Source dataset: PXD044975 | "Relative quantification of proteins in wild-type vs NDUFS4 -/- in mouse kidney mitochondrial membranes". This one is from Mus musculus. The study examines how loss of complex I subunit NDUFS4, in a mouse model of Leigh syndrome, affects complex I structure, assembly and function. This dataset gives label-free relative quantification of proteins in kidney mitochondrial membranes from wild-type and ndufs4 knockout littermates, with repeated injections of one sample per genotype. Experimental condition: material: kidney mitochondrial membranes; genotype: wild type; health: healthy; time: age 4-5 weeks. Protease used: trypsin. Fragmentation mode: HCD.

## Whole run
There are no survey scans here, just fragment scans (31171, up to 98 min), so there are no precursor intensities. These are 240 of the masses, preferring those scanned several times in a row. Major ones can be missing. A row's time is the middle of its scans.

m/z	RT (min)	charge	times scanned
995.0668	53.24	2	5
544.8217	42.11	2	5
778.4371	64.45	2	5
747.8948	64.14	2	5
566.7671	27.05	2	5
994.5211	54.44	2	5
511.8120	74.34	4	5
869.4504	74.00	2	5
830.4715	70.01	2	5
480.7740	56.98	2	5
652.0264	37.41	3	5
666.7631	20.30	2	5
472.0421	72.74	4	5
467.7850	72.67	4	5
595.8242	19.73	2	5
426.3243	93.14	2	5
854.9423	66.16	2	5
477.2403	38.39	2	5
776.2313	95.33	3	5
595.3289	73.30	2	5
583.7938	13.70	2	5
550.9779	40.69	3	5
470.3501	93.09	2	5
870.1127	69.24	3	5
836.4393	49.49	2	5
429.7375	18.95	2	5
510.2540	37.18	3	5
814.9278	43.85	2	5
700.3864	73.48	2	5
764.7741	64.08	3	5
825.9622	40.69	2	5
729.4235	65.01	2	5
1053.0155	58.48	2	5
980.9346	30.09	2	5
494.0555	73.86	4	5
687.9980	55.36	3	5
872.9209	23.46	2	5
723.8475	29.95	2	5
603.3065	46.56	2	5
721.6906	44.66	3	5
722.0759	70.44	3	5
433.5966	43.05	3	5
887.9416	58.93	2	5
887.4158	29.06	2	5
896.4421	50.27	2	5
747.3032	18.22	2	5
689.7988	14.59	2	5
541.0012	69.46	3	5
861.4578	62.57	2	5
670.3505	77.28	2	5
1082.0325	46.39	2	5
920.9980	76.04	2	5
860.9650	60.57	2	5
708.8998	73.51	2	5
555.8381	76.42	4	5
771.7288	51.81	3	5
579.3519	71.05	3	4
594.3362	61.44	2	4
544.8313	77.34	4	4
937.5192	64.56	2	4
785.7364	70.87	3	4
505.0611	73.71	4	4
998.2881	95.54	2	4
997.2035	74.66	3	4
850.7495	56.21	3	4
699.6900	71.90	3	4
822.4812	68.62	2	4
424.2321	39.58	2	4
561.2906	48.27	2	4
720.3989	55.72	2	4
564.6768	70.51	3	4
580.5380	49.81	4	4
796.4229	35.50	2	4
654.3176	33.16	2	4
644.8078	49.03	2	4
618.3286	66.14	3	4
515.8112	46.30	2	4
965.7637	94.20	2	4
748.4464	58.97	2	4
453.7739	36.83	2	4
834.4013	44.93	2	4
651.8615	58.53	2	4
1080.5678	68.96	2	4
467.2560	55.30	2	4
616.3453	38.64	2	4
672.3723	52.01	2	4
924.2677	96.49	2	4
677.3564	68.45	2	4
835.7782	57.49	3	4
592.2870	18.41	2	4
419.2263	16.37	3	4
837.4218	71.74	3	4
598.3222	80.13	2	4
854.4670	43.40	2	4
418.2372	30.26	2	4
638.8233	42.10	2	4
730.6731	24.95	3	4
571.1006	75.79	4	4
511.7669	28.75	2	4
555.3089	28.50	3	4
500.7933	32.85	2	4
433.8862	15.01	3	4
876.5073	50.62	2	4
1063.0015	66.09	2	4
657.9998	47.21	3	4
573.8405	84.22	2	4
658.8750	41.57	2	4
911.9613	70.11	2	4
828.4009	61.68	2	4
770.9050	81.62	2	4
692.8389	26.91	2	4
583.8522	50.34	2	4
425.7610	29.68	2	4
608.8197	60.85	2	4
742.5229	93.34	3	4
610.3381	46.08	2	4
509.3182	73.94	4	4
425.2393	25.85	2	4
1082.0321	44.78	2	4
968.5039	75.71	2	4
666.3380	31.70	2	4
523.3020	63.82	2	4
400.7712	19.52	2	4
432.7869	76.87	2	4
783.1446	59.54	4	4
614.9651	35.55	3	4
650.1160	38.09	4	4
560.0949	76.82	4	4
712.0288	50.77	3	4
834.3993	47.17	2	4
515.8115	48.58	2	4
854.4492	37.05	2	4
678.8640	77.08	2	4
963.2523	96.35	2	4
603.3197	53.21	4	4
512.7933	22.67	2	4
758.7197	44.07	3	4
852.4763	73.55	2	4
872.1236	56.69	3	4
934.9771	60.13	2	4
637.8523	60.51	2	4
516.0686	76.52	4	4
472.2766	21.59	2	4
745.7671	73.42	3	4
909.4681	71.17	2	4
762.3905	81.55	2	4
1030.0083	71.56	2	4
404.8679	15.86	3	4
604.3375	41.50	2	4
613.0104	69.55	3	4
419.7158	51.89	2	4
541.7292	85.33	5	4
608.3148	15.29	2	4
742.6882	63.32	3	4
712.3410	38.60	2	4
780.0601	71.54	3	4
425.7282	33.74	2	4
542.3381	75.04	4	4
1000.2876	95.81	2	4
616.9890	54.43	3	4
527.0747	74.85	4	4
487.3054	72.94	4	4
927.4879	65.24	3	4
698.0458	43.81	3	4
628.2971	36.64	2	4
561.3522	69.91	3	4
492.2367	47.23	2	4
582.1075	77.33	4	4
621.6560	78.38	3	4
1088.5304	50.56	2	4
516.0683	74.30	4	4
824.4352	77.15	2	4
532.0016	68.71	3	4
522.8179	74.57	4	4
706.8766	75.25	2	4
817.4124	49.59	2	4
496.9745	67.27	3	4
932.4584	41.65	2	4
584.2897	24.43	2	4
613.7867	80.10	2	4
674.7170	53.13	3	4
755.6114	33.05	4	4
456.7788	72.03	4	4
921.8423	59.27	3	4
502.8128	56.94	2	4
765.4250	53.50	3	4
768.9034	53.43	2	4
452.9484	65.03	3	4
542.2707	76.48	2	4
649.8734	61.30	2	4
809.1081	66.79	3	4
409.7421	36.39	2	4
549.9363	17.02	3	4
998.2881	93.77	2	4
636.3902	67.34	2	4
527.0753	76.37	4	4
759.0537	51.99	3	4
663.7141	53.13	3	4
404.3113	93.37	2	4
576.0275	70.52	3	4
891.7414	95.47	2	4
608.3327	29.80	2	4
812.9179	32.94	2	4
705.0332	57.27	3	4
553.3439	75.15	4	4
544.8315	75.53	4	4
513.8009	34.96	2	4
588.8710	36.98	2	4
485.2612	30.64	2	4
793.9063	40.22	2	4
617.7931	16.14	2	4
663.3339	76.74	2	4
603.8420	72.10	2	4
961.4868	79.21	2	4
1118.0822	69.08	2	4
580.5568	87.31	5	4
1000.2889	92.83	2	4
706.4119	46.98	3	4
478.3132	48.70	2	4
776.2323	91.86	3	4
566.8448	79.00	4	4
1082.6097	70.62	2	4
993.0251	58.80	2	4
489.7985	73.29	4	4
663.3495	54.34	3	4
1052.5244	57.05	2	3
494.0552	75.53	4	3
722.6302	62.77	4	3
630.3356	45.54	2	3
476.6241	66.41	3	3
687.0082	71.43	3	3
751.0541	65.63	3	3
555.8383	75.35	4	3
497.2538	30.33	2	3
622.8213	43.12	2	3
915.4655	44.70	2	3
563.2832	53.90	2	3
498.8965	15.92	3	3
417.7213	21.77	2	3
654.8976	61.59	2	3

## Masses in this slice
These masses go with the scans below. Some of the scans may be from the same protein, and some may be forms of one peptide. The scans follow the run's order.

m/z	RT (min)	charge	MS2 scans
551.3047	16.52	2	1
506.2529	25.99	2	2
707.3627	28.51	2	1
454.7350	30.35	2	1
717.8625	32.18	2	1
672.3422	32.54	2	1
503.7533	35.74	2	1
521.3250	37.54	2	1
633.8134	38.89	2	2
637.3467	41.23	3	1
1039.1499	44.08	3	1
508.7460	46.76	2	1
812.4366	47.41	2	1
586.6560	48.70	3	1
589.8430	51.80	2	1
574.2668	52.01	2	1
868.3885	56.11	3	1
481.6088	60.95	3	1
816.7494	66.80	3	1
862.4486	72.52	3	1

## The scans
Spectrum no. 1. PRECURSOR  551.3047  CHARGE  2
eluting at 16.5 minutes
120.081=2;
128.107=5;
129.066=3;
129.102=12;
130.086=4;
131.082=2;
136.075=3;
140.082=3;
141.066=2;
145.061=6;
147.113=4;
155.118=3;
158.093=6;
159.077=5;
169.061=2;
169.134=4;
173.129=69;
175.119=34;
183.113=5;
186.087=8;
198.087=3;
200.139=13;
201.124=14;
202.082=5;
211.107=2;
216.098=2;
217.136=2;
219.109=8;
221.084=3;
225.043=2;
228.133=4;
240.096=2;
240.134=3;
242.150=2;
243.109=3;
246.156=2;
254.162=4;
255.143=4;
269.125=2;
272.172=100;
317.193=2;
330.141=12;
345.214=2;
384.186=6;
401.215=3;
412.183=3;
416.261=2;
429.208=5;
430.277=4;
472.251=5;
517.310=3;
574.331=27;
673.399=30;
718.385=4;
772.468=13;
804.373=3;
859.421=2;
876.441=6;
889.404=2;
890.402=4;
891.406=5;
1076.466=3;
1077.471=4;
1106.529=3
Best hit: GAGVSGVPSSRK
Certainty: 60%
Source protein: Solute carrier family 12 member 9 (Slc12a9, Q99MR3), if the peptide is right
Ions assigned: 129.066 [b2]; 129.102 [y1-H2O]; 130.086 [y1-NH3]; 147.113 [y1]; 158.093 [a3]; 186.087 [b3]; 401.215 [a6]; 429.208 [b6]; 574.331 [y5]; 673.399 [y6]

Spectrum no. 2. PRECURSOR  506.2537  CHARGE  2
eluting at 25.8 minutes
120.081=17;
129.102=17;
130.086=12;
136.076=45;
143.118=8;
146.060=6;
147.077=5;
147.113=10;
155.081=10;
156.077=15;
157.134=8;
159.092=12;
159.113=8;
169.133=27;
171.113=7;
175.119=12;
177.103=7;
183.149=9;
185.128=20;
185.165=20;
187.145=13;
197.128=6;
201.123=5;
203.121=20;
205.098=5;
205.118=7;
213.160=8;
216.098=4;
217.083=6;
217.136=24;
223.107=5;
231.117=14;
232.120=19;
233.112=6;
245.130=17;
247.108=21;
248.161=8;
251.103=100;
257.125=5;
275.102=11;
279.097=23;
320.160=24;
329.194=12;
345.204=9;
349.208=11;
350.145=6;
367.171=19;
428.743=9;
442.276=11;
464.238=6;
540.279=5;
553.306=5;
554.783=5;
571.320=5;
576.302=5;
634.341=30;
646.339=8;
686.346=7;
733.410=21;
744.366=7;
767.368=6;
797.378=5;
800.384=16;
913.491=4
Best hit: DYVGLDTTK
Certainty: 99%
Source protein: Hydroxyacyl-coenzyme A dehydrogenase, mitochondrial (Hadh, Q61425)
Ions assigned: 129.102 [y1-H2O]; 130.086 [y1-NH3]; 136.076 [imm(Y)]; 147.113 [y1]; 248.161 [y2]; 251.103 [a2]; 279.097 [b2]; 320.160 [internal YVG]; 349.208 [y3]; 464.238 [y4]; 634.341 [y6]; 733.410 [y7]

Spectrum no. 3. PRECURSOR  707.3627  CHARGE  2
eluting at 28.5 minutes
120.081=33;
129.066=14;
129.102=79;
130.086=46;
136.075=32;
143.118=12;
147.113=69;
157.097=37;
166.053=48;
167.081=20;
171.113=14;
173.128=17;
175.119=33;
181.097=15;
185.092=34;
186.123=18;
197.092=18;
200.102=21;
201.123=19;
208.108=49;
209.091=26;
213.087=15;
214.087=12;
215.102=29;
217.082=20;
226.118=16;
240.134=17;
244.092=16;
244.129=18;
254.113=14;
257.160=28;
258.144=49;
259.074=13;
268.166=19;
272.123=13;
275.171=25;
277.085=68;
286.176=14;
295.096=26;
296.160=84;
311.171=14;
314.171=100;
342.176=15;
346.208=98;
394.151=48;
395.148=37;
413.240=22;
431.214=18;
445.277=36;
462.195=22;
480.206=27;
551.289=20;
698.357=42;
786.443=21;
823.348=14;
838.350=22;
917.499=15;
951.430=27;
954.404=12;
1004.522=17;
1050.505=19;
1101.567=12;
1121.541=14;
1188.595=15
Best hit: QPSPSMNNLVAQK
Certainty: 99%
Source protein: Hydroxyacyl-coenzyme A dehydrogenase, mitochondrial (Hadh, Q61425)
Ions assigned: 129.102 [y1-H2O]; 130.086 [y1-NH3]; 147.113 [y1]; 208.108 [b2-H2O]; 209.091 [b2-NH3]; 226.118 [b2]; 254.113 [internal SPS-H2O]; 257.160 [y2-H2O]; 258.144 [y2-NH3]; 272.123 [internal SPS]; 275.171 [y2]; 342.176 [internal NNL]; 346.208 [y3]; 445.277 [y4]; 480.206 [b5-NH3]; 551.289 [y10++]; 698.357 [parent-H2O++]; 786.443 [y7]; 838.350 [b8-H2O]; 917.499 [y8]; 951.430 [b9-H2O]; 1004.522 [y9]; 1050.505 [b10-H2O]; 1101.567 [y10]; 1121.541 [b11-H2O]; 1188.595 [y11]

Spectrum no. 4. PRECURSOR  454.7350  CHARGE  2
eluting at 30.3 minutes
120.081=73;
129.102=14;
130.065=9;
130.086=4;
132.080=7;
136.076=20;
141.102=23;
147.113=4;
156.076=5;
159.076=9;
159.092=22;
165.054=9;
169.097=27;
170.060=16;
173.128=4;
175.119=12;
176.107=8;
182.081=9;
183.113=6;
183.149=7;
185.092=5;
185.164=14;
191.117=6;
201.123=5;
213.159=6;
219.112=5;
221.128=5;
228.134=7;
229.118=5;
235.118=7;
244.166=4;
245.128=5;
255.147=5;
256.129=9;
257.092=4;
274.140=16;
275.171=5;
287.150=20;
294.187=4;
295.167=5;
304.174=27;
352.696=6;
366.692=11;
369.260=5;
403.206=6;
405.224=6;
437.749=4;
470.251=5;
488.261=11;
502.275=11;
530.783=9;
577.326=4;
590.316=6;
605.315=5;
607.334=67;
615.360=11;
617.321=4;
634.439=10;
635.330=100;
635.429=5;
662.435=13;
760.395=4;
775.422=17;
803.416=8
Best hit: FRPSFPAS
Certainty: 95%
Source protein: Tripeptidyl-peptidase 1 (Tpp1, O89023)
Ions assigned: 120.081 [imm(F)]; 159.076 [y2-H2O]; 256.129 [y3-H2O]; 274.140 [y3]; 287.150 [b2-NH3]; 304.174 [b2]; 366.692 [b6++]; 470.251 [b4-H2O]; 488.261 [b4]; 607.334 [a5]; 617.321 [b5-H2O]; 635.330 [b5]; 775.422 [a7]; 803.416 [b7]

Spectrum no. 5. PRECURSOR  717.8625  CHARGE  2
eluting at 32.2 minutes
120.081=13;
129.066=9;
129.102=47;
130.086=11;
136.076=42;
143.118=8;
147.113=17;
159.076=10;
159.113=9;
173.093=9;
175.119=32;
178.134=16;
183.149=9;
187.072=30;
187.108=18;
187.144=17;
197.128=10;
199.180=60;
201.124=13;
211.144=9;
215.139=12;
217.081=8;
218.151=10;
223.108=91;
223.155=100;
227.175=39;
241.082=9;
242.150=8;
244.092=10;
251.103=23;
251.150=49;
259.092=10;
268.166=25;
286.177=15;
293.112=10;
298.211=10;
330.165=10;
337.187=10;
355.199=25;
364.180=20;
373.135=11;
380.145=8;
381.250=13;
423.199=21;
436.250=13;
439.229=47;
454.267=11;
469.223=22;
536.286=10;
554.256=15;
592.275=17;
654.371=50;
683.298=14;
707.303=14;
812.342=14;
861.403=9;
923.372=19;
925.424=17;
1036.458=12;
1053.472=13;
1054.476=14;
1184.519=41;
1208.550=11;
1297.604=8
Best hit: ILATLSEN[Deamidated]NMEAK
Certainty: 95%
Source protein: Large ribosomal subunit protein mL46 (Mrpl46, Q9EQI8)
Ions assigned: 129.102 [y1-H2O]; 130.086 [y1-NH3]; 147.113 [y1]; 199.180 [a2]; 201.124 [y2-NH3]; 218.151 [y2]; 227.175 [b2]; 298.211 [b3]; 330.165 [y3-NH3]; 381.250 [b4-H2O]; 592.275 [y5]; 707.303 [y6]; 923.372 [y8]; 1036.458 [y9]; 1208.550 [y11]

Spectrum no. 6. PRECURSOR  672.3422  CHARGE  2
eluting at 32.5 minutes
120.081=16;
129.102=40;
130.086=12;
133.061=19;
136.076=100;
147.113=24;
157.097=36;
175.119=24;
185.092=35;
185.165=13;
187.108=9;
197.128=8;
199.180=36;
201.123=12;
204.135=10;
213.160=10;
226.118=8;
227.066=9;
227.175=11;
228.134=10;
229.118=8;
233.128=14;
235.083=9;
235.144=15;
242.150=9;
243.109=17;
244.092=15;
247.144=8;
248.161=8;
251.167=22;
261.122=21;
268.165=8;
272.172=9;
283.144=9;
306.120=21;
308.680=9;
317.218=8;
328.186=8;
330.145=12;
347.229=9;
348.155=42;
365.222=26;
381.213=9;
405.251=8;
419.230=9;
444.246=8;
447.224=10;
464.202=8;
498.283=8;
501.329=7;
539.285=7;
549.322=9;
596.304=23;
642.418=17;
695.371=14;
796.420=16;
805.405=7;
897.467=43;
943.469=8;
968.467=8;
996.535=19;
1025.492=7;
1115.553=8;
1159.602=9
Best hit: SPYVTTVGGTSFK
Certainty: 90%
Source protein: Tripeptidyl-peptidase 1 (Tpp1, O89023)
Ions assigned: 120.081 [imm(F)]; 129.102 [y1-H2O]; 130.086 [y1-NH3]; 136.076 [imm(Y)]; 147.113 [y1]; 157.097 [a2]; 185.092 [b2]; 201.123 [internal VT]; 233.128 [internal PY-CO]; 261.122 [internal PY]; 330.145 [b3-H2O]; 348.155 [b3]; 381.213 [y3]; 419.230 [a4]; 447.224 [b4]; 539.285 [y5]; 596.304 [y6]; 695.371 [y7]; 796.420 [y8]; 805.405 [b8]; 897.467 [y9]; 996.535 [y10]; 1159.602 [y11]

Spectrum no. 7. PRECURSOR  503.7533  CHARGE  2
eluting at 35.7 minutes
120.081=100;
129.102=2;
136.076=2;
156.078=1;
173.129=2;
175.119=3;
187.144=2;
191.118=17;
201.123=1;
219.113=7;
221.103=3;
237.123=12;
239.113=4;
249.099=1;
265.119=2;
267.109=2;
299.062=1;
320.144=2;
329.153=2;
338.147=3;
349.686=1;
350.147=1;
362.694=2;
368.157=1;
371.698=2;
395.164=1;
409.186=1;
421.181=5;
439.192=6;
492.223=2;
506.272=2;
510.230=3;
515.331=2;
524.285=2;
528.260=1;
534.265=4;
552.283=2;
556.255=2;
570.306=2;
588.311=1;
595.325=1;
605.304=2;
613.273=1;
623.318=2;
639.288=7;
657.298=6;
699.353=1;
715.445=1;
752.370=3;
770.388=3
Best hit: FAAEHTIFA
Certainty: 95%
Source protein: Hydroxyacyl-coenzyme A dehydrogenase, mitochondrial (Hadh, Q61425)
Ions assigned: 120.081 [imm(F)]; 191.118 [a2]; 219.113 [b2]; 221.103 [internal HT-H2O]; 237.123 [y2]; 239.113 [internal HT]; 249.099 [internal EH-H2O]; 267.109 [internal EH]; 320.144 [b6-H2O++]; 329.153 [b6++]; 338.147 [internal AEH]; 350.147 [internal EHT-H2O]; 368.157 [internal EHT]; 409.186 [internal AAEH]; 439.192 [internal AEHT]; 528.260 [a5]; 556.255 [b5]; 570.306 [y5-H2O]; 588.311 [y5]; 639.288 [b6-H2O]; 657.298 [b6]; 699.353 [y6-H2O]; 752.370 [b7-H2O]; 770.388 [b7]

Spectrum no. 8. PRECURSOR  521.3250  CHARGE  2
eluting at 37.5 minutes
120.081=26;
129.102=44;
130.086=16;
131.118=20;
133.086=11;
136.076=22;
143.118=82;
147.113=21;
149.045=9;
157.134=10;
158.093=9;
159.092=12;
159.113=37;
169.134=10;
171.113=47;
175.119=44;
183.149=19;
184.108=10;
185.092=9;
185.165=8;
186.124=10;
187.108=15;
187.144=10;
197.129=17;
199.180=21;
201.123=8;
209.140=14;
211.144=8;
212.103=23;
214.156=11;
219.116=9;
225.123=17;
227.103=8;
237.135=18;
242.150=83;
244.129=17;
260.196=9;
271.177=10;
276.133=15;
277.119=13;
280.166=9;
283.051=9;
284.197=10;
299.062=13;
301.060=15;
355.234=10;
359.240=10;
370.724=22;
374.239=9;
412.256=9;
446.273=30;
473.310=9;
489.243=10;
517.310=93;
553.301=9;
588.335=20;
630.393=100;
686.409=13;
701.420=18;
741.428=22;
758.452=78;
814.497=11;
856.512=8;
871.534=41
Best hit: AVIQIASALR
Certainty: 99%
Source protein: Enoyl-[acyl-carrier-protein] reductase, mitochondrial (Mecr, Q9DCS3)
Ions assigned: 143.118 [a2]; 158.093 [y1-NH3]; 171.113 [b2]; 175.119 [y1]; 214.156 [internal IQ-CO]; 242.150 [internal IQ]; 271.177 [y2-NH3]; 284.197 [b3]; 355.234 [internal IQI]; 359.240 [y3]; 370.724 [y7-H2O++]; 412.256 [b4]; 446.273 [y4]; 517.310 [y5]; 630.393 [y6]; 741.428 [y7-NH3]; 758.452 [y7]; 871.534 [y8]

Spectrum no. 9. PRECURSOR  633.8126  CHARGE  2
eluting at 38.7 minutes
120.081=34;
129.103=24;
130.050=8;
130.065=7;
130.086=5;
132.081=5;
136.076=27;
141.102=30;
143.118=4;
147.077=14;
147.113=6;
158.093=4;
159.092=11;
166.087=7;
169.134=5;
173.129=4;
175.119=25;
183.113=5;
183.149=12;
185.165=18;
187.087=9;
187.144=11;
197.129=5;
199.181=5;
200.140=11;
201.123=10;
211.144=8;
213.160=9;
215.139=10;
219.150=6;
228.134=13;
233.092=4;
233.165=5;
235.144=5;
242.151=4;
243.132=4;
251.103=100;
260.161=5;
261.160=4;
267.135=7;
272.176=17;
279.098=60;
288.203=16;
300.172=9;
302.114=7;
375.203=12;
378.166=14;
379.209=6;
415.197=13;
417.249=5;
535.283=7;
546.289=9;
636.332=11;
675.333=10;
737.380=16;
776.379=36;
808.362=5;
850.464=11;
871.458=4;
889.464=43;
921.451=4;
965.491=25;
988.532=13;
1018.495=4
Best hit: DYVLTEEELR
Certainty: 99%
Source protein: Enoyl-[acyl-carrier-protein] reductase, mitochondrial (Mecr, Q9DCS3)
Ions assigned: 136.076 [imm(Y)]; 158.093 [y1-NH3]; 175.119 [y1]; 185.165 [internal VL-CO]; 187.144 [internal LT-CO]; 197.129 [internal LT-H2O]; 213.160 [internal VL]; 215.139 [internal LT]; 243.132 [internal EL]; 251.103 [a2]; 279.098 [b2]; 288.203 [y2]; 378.166 [b3]; 417.249 [y3]; 546.289 [y4]; 675.333 [y5]; 776.379 [y6]; 871.458 [y7-H2O]; 889.464 [y7]; 988.532 [y8]

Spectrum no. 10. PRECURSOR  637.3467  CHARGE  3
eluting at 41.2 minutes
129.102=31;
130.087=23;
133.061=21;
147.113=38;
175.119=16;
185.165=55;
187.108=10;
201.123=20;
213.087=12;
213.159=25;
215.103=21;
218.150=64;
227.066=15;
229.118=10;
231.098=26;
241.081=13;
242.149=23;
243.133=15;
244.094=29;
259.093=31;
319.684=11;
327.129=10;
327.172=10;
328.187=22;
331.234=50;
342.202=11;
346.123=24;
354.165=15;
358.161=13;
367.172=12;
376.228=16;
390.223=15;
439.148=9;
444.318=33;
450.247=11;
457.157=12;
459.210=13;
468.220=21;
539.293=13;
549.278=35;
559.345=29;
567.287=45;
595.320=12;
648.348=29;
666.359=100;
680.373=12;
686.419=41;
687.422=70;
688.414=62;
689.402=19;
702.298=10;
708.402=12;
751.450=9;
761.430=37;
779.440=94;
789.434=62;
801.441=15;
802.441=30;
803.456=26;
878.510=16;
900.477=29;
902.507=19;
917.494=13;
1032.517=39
Best hit: ATGHTVVLVDQTEDILAK
Certainty: 99%
Source protein: Hydroxyacyl-coenzyme A dehydrogenase, mitochondrial (Hadh, Q61425)
Ions assigned: 129.102 [y1-H2O]; 130.087 [y1-NH3]; 147.113 [y1]; 185.165 [internal VL-CO]; 187.108 [internal VD-CO]; 201.123 [y2-NH3]; 213.087 [internal TE-H2O]; 213.159 [internal VL]; 215.103 [internal VD]; 218.150 [y2]; 229.118 [internal DI]; 231.098 [internal TE]; 244.094 [internal DQ]; 328.187 [internal LVD]; 331.234 [y3]; 342.202 [internal DIL]; 346.123 [internal TED]; 358.161 [internal EDI]; 367.172 [b4]; 390.223 [b8++]; 444.318 [y4]; 450.247 [y8-H2O++]; 459.210 [internal TEDI]; 468.220 [b5]; 539.293 [a6]; 549.278 [b6-H2O]; 559.345 [y5]; 567.287 [b6]; 648.348 [b7-H2O]; 666.359 [b7]; 751.450 [a8]; 761.430 [b8-H2O]; 779.440 [b8]; 789.434 [y7]; 878.510 [b9]; 917.494 [y8]; 1032.517 [y9]

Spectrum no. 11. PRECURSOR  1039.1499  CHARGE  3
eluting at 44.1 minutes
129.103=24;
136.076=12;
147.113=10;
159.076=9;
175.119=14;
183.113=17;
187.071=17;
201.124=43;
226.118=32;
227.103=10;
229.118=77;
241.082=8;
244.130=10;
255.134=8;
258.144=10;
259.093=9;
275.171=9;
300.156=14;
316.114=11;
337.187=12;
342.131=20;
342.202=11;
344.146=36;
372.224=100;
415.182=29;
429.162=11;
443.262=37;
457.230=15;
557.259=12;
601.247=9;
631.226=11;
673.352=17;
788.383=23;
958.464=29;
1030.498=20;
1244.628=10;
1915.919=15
Best hit: IDLDAGEEEDIPEDSKDTIEIDTEAPQK
Certainty: 90%
Source protein: Sodium/glucose cotransporter 1 (Slc5a1, Q8C3K6)
Ions assigned: 129.103 [y1-H2O]; 147.113 [y1]; 159.076 [internal DA-CO]; 187.071 [internal DA]; 201.124 [a2]; 226.118 [internal PQ]; 227.103 [internal PE]; 229.118 [b2]; 241.082 [internal EE-H2O]; 244.130 [internal KD]; 258.144 [y2-NH3]; 259.093 [internal EE]; 275.171 [y2]; 300.156 [internal LDA]; 316.114 [internal GEE]; 342.131 [internal PED]; 342.202 [b3]; 344.146 [internal DLD]; 372.224 [y3]; 415.182 [internal DLDA]; 429.162 [internal PEDS]; 443.262 [y4]; 457.230 [b4]; 557.259 [internal PEDSK]; 673.352 [y6]; 788.383 [y7]; 958.464 [y17++]; 1030.498 [y9]; 1244.628 [y11]; 1915.919 [y17]

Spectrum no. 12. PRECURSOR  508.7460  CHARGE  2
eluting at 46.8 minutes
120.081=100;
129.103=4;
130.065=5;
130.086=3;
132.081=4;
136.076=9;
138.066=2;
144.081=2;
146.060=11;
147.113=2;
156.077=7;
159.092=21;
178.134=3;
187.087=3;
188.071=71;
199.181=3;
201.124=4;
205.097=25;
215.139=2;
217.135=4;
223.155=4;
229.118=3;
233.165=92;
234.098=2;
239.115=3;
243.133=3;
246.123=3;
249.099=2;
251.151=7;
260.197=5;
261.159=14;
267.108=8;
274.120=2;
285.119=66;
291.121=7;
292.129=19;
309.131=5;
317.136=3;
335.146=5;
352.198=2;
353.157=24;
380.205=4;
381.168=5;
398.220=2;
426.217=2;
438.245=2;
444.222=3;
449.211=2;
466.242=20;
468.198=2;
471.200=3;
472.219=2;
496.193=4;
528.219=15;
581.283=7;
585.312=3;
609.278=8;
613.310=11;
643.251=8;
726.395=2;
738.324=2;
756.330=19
Best hit: FILDGWHE
Certainty: 99%
Source protein: Hydroxyacyl-coenzyme A dehydrogenase, mitochondrial (Hadh, Q61425)
Ions assigned: 120.081 [imm(F)]; 159.092 [imm(W)]; 201.124 [internal LD-CO]; 229.118 [internal LD]; 233.165 [a2]; 261.159 [b2]; 267.108 [y2-H2O]; 285.119 [y2]; 381.168 [internal GWH]; 426.217 [b7-H2O++]; 471.200 [y3]; 472.219 [internal LDGW]; 496.193 [internal DGWH]; 528.219 [y4]; 643.251 [y5]; 738.324 [y6-H2O]; 756.330 [y6]

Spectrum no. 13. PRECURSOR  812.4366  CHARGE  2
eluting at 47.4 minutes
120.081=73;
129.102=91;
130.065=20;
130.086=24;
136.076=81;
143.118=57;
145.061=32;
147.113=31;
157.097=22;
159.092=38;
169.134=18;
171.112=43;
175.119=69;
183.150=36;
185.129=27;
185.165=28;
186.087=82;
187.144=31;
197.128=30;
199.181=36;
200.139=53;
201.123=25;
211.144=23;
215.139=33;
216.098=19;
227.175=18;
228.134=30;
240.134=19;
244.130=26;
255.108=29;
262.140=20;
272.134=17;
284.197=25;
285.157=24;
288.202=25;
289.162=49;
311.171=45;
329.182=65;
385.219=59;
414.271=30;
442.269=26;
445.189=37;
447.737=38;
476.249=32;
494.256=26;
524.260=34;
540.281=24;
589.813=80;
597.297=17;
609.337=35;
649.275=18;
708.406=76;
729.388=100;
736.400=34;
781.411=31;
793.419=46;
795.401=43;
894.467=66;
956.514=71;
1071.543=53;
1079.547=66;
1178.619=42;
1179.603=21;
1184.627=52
Best hit: LPAVGGNEGVGQVIAVGS
Certainty: 90%
Source protein: Enoyl-[acyl-carrier-protein] reductase, mitochondrial (Mecr, Q9DCS3)
Ions assigned: 145.061 [y2-H2O]; 183.150 [a2]; 211.144 [b2]; 244.130 [y3-H2O]; 262.140 [y3]; 609.337 [b7]; 795.401 [b9]; 894.467 [b10]; 1079.547 [b12]; 1178.619 [b13]

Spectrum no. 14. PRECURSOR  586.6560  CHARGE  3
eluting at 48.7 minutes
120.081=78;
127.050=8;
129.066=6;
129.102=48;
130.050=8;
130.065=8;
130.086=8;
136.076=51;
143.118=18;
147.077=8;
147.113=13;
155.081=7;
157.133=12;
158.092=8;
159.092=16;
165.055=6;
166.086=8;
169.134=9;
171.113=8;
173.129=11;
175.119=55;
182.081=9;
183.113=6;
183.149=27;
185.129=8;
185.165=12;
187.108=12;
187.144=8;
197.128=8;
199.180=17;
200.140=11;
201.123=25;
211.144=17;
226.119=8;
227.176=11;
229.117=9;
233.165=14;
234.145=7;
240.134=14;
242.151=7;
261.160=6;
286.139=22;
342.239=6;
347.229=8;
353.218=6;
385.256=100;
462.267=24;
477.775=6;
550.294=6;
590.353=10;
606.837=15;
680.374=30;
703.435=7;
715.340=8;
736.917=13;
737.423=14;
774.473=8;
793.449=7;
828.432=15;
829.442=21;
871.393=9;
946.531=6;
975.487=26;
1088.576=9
Best hit: GDLLFLTNRVEDPIR
Certainty: 99%
Source protein: Signal peptidase complex catalytic subunit SEC11A (Sec11a, Q9R0P6)
Ions assigned: 120.081 [imm(F)]; 158.092 [y1-NH3]; 175.119 [y1]; 286.139 [b3]; 385.256 [y3]; 550.294 [y9++]; 606.837 [y10++]; 680.374 [y11++]; 736.917 [y12++]; 737.423 [y12++ isotope]; 793.449 [y13++]

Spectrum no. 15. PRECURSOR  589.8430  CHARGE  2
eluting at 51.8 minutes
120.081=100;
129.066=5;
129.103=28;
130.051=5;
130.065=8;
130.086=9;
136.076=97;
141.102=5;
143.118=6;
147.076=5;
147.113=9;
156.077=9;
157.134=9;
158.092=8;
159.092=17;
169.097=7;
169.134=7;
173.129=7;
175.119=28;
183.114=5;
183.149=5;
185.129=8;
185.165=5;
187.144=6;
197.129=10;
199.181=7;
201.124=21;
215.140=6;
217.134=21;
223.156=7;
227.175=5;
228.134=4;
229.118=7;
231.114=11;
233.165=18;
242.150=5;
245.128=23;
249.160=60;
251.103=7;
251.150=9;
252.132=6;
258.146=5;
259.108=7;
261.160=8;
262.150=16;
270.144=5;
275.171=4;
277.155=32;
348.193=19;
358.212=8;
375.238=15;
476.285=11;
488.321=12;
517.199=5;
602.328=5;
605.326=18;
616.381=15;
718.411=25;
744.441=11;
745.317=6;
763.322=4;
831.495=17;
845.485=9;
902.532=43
Best hit: YLALLETLSR
Certainty: 99%
Source protein: Solute carrier family 12 member 9 (Slc12a9, Q99MR3)
Ions assigned: 136.076 [imm(Y)]; 157.134 [internal LA-CO]; 158.092 [y1-NH3]; 173.129 [internal LS-CO]; 175.119 [y1]; 183.114 [internal LS-H2O]; 185.129 [internal LA]; 187.144 [internal TL-CO]; 197.129 [internal TL-H2O]; 199.181 [internal LL-CO]; 201.124 [internal LS]; 215.140 [internal TL]; 227.175 [internal LL]; 245.128 [y2-NH3]; 249.160 [a2]; 262.150 [y2]; 277.155 [b2]; 348.193 [b3]; 358.212 [y3-NH3]; 375.238 [y3]; 476.285 [y4]; 605.326 [y5]; 718.411 [y6]; 831.495 [y7]; 902.532 [y8]

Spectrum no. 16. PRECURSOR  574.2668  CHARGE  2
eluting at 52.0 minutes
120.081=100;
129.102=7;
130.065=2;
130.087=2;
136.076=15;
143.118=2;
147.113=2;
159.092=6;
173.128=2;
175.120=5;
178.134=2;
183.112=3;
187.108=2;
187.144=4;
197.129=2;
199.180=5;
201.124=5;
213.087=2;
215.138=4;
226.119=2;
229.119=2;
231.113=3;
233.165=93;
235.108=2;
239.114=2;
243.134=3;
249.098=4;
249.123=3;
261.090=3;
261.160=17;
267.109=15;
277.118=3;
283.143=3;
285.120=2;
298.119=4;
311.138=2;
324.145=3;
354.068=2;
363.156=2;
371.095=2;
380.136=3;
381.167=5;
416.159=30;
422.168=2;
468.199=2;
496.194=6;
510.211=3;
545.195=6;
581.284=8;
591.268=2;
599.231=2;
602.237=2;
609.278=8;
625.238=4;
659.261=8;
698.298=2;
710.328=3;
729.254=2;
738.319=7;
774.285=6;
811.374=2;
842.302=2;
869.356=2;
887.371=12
Compared with scan 12, this peptide measures about 131.04 Da heavier. Recurring here: scan 12's b2. Moved by the same mass: that scan's y2 to 416.159 (y3 here), y3 to 602.237 (y4 here), y4 to 659.261 (y5 here), y5 to 774.285 (y6 here), y6 to 887.371 (y7 here).
Best hit: FILDGWHEM
Certainty: 99%
Source protein: Hydroxyacyl-coenzyme A dehydrogenase, mitochondrial (Hadh, Q61425)
Ions assigned: 120.081 [imm(F)]; 159.092 [imm(W)]; 201.124 [internal LD-CO]; 229.119 [internal LD]; 233.165 [a2]; 239.114 [internal HE-CO]; 249.098 [internal HE-H2O]; 261.090 [y2-H2O]; 261.160 [b2]; 267.109 [internal HE]; 324.145 [internal WH]; 381.167 [internal GWH]; 416.159 [y3]; 496.194 [internal DGWH]; 510.211 [internal GWHE]; 602.237 [y4]; 659.261 [y5]; 774.285 [y6]; 869.356 [y7-H2O]; 887.371 [y7]

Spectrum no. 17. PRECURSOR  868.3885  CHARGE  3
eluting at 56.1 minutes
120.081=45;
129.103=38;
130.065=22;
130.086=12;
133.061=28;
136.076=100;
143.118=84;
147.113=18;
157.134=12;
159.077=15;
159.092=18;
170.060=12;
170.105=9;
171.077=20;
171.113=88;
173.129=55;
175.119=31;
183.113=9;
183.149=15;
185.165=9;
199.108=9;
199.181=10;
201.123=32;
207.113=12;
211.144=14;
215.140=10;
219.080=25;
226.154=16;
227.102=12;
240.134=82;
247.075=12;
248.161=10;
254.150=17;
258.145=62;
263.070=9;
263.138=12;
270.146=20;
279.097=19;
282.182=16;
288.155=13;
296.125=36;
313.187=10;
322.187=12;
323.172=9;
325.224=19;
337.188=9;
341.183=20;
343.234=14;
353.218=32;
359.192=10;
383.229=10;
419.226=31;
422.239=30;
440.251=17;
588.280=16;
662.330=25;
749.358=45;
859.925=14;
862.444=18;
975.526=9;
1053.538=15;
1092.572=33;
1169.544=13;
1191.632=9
Best hit: not identified

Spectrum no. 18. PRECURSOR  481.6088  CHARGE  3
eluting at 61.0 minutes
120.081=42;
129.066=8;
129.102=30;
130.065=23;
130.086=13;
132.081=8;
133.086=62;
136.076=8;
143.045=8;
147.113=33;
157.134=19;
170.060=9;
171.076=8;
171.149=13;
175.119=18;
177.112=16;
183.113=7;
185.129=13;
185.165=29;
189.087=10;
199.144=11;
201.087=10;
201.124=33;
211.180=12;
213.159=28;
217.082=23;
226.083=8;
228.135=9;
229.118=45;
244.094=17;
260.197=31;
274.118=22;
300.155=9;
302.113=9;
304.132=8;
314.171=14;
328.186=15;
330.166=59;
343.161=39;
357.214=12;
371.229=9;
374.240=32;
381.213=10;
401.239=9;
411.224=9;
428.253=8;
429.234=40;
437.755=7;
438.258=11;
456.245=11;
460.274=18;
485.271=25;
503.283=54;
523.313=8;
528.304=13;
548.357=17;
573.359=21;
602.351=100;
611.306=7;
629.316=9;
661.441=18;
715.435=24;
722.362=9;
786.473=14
Best hit: TDLVVEAIVENLK
Certainty: 99%
Source protein: Hydroxyacyl-coenzyme A dehydrogenase, mitochondrial (Hadh, Q61425)
Ions assigned: 129.102 [y1-H2O]; 130.086 [y1-NH3]; 147.113 [y1]; 189.087 [a2]; 217.082 [b2]; 260.197 [y2]; 300.155 [internal VEA]; 314.171 [internal EAI]; 328.186 [internal DLV]; 330.166 [b3]; 343.161 [internal VEN]; 357.214 [y3-NH3]; 374.240 [y3]; 401.239 [a4]; 411.224 [b4-H2O]; 429.234 [b4]; 456.245 [internal IVEN]; 485.271 [y4-H2O]; 503.283 [y4]; 528.304 [b5]; 602.351 [y5]; 715.435 [y6]; 786.473 [y7]

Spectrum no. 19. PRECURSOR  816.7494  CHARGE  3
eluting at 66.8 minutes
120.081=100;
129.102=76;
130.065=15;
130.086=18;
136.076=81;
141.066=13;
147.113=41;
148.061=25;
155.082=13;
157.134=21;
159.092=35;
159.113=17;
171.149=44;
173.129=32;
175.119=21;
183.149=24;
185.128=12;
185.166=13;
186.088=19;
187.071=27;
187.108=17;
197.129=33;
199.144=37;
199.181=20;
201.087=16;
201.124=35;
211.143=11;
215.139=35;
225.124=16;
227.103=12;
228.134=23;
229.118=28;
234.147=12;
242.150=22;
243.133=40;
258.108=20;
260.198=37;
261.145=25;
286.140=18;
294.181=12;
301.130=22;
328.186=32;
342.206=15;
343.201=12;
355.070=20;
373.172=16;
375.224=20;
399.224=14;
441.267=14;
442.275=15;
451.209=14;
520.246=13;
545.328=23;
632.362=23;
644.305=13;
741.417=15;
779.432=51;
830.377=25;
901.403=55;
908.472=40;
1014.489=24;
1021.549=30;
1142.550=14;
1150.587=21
Best hit: YHETLGEALQGVELEFSGLDIK
Certainty: 99%
Source protein: Transmembrane 9 superfamily member 3 (Tm9sf3, Q9ET30)
Ions assigned: 120.081 [imm(F)]; 129.102 [y1-H2O]; 130.086 [y1-NH3]; 136.076 [imm(Y)]; 147.113 [y1]; 258.108 [internal GEA]; 260.198 [y2]; 286.140 [internal GVE]; 301.130 [b2]; 373.172 [internal SGLD]; 375.224 [y3]; 399.224 [internal GVEL]; 451.209 [b8++]; 545.328 [y5]; 632.362 [y6]; 644.305 [b5]; 779.432 [y7]; 830.377 [b7]; 901.403 [b8]; 908.472 [y8]; 1014.489 [b9]; 1021.549 [y9]; 1142.550 [b10]; 1150.587 [y10]

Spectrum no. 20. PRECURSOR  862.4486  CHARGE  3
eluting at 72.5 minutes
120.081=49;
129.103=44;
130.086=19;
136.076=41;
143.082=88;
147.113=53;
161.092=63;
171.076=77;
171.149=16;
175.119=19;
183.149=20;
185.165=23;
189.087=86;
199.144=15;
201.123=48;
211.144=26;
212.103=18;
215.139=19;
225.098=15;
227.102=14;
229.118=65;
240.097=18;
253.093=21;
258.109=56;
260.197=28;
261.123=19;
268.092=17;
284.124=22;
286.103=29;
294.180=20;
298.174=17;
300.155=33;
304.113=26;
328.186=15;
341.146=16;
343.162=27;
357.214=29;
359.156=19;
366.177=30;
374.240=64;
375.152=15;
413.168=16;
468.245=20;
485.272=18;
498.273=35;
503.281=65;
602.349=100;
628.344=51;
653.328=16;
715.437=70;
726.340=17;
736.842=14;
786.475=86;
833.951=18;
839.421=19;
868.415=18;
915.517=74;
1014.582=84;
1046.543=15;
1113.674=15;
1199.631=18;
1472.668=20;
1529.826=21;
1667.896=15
Compared with scan 18, the neutral mass is about 1142.52 Da heavier. Recurring here: that scan's y1, y2, y3, y4, y5, y6 and y7. Shifted by that mass: scan 18's b3 to 1472.668 (b15 here).
Best hit: STSTDAASVVHSTDLVVEAIVENLK
Certainty: 99%
Source protein: Hydroxyacyl-coenzyme A dehydrogenase, mitochondrial (Hadh, Q61425)
Ions assigned: 129.103 [y1-H2O]; 130.086 [y1-NH3]; 143.082 [internal AA]; 147.113 [y1]; 161.092 [a2]; 171.076 [b2-H2O]; 171.149 [internal VV-CO]; 189.087 [b2]; 199.144 [internal VV]; 201.123 [internal DL-CO]; 225.098 [internal HS]; 229.118 [internal DL]; 258.109 [b3-H2O]; 260.197 [y2]; 286.103 [internal STD-H2O]; 300.155 [internal VEA]; 304.113 [internal STD]; 328.186 [internal DLV]; 343.162 [internal VEN]; 357.214 [y3-NH3]; 359.156 [b4-H2O]; 374.240 [y3]; 375.152 [internal STDA]; 485.272 [y4-H2O]; 503.281 [y4]; 602.349 [y5]; 715.437 [y6]; 736.842 [b15++]; 786.475 [y7]; 833.951 [y15++]; 915.517 [y8]; 1014.582 [y9]; 1472.668 [b15]; 1529.826 [y14]

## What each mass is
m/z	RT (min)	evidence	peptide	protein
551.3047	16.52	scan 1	GAGVSGVPSSRK (uncertain)	Slc12a9, if the peptide is right
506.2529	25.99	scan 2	DYVGLDTTK	Hadh
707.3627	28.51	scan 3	QPSPSMNNLVAQK	Hadh
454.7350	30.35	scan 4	FRPSFPAS	Tpp1
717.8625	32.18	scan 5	ILATLSEN[Deamidated]NMEAK	Mrpl46
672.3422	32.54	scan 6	SPYVTTVGGTSFK	Tpp1
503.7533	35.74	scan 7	FAAEHTIFA	Hadh
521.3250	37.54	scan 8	AVIQIASALR	Mecr
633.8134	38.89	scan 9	DYVLTEEELR	Mecr
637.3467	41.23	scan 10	ATGHTVVLVDQTEDILAK	Hadh
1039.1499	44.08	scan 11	IDLDAGEEEDIPEDSKDTIEIDTEAPQK	Slc5a1
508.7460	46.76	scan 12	FILDGWHE	Hadh
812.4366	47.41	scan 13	LPAVGGNEGVGQVIAVGS	Mecr
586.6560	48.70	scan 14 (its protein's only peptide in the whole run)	GDLLFLTNRVEDPIR	Sec11a (rests on one peptide)
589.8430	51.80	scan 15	YLALLETLSR	Slc12a9
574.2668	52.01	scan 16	FILDGWHEM	Hadh
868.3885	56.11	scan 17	not assigned	-
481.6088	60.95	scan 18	TDLVVEAIVENLK	Hadh
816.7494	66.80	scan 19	YHETLGEALQGVELEFSGLDIK	Tm9sf3
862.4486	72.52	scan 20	STSTDAASVVHSTDLVVEAIVENLK	Hadh

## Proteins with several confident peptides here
- Scans 2, 3, 7, 10, 12, 16, 18 and 20: 8 peptides of Hydroxyacyl-coenzyme A dehydrogenase, mitochondrial (Hadh, Q61425). These scans cover residues 48-65, 101-125, 137-145, 263-280 and 288-300 of its 314 residues.
- Scans 4 and 6: 2 peptides of Tripeptidyl-peptidase 1 (Tpp1, O89023). These scans cover residues 373-393 of its 562 residues.
- Scans 8, 9 and 13: 3 peptides of Enoyl-[acyl-carrier-protein] reductase, mitochondrial (Mecr, Q9DCS3). These scans cover residues 100-117, 199-208 and 234-243 of its 373 residues.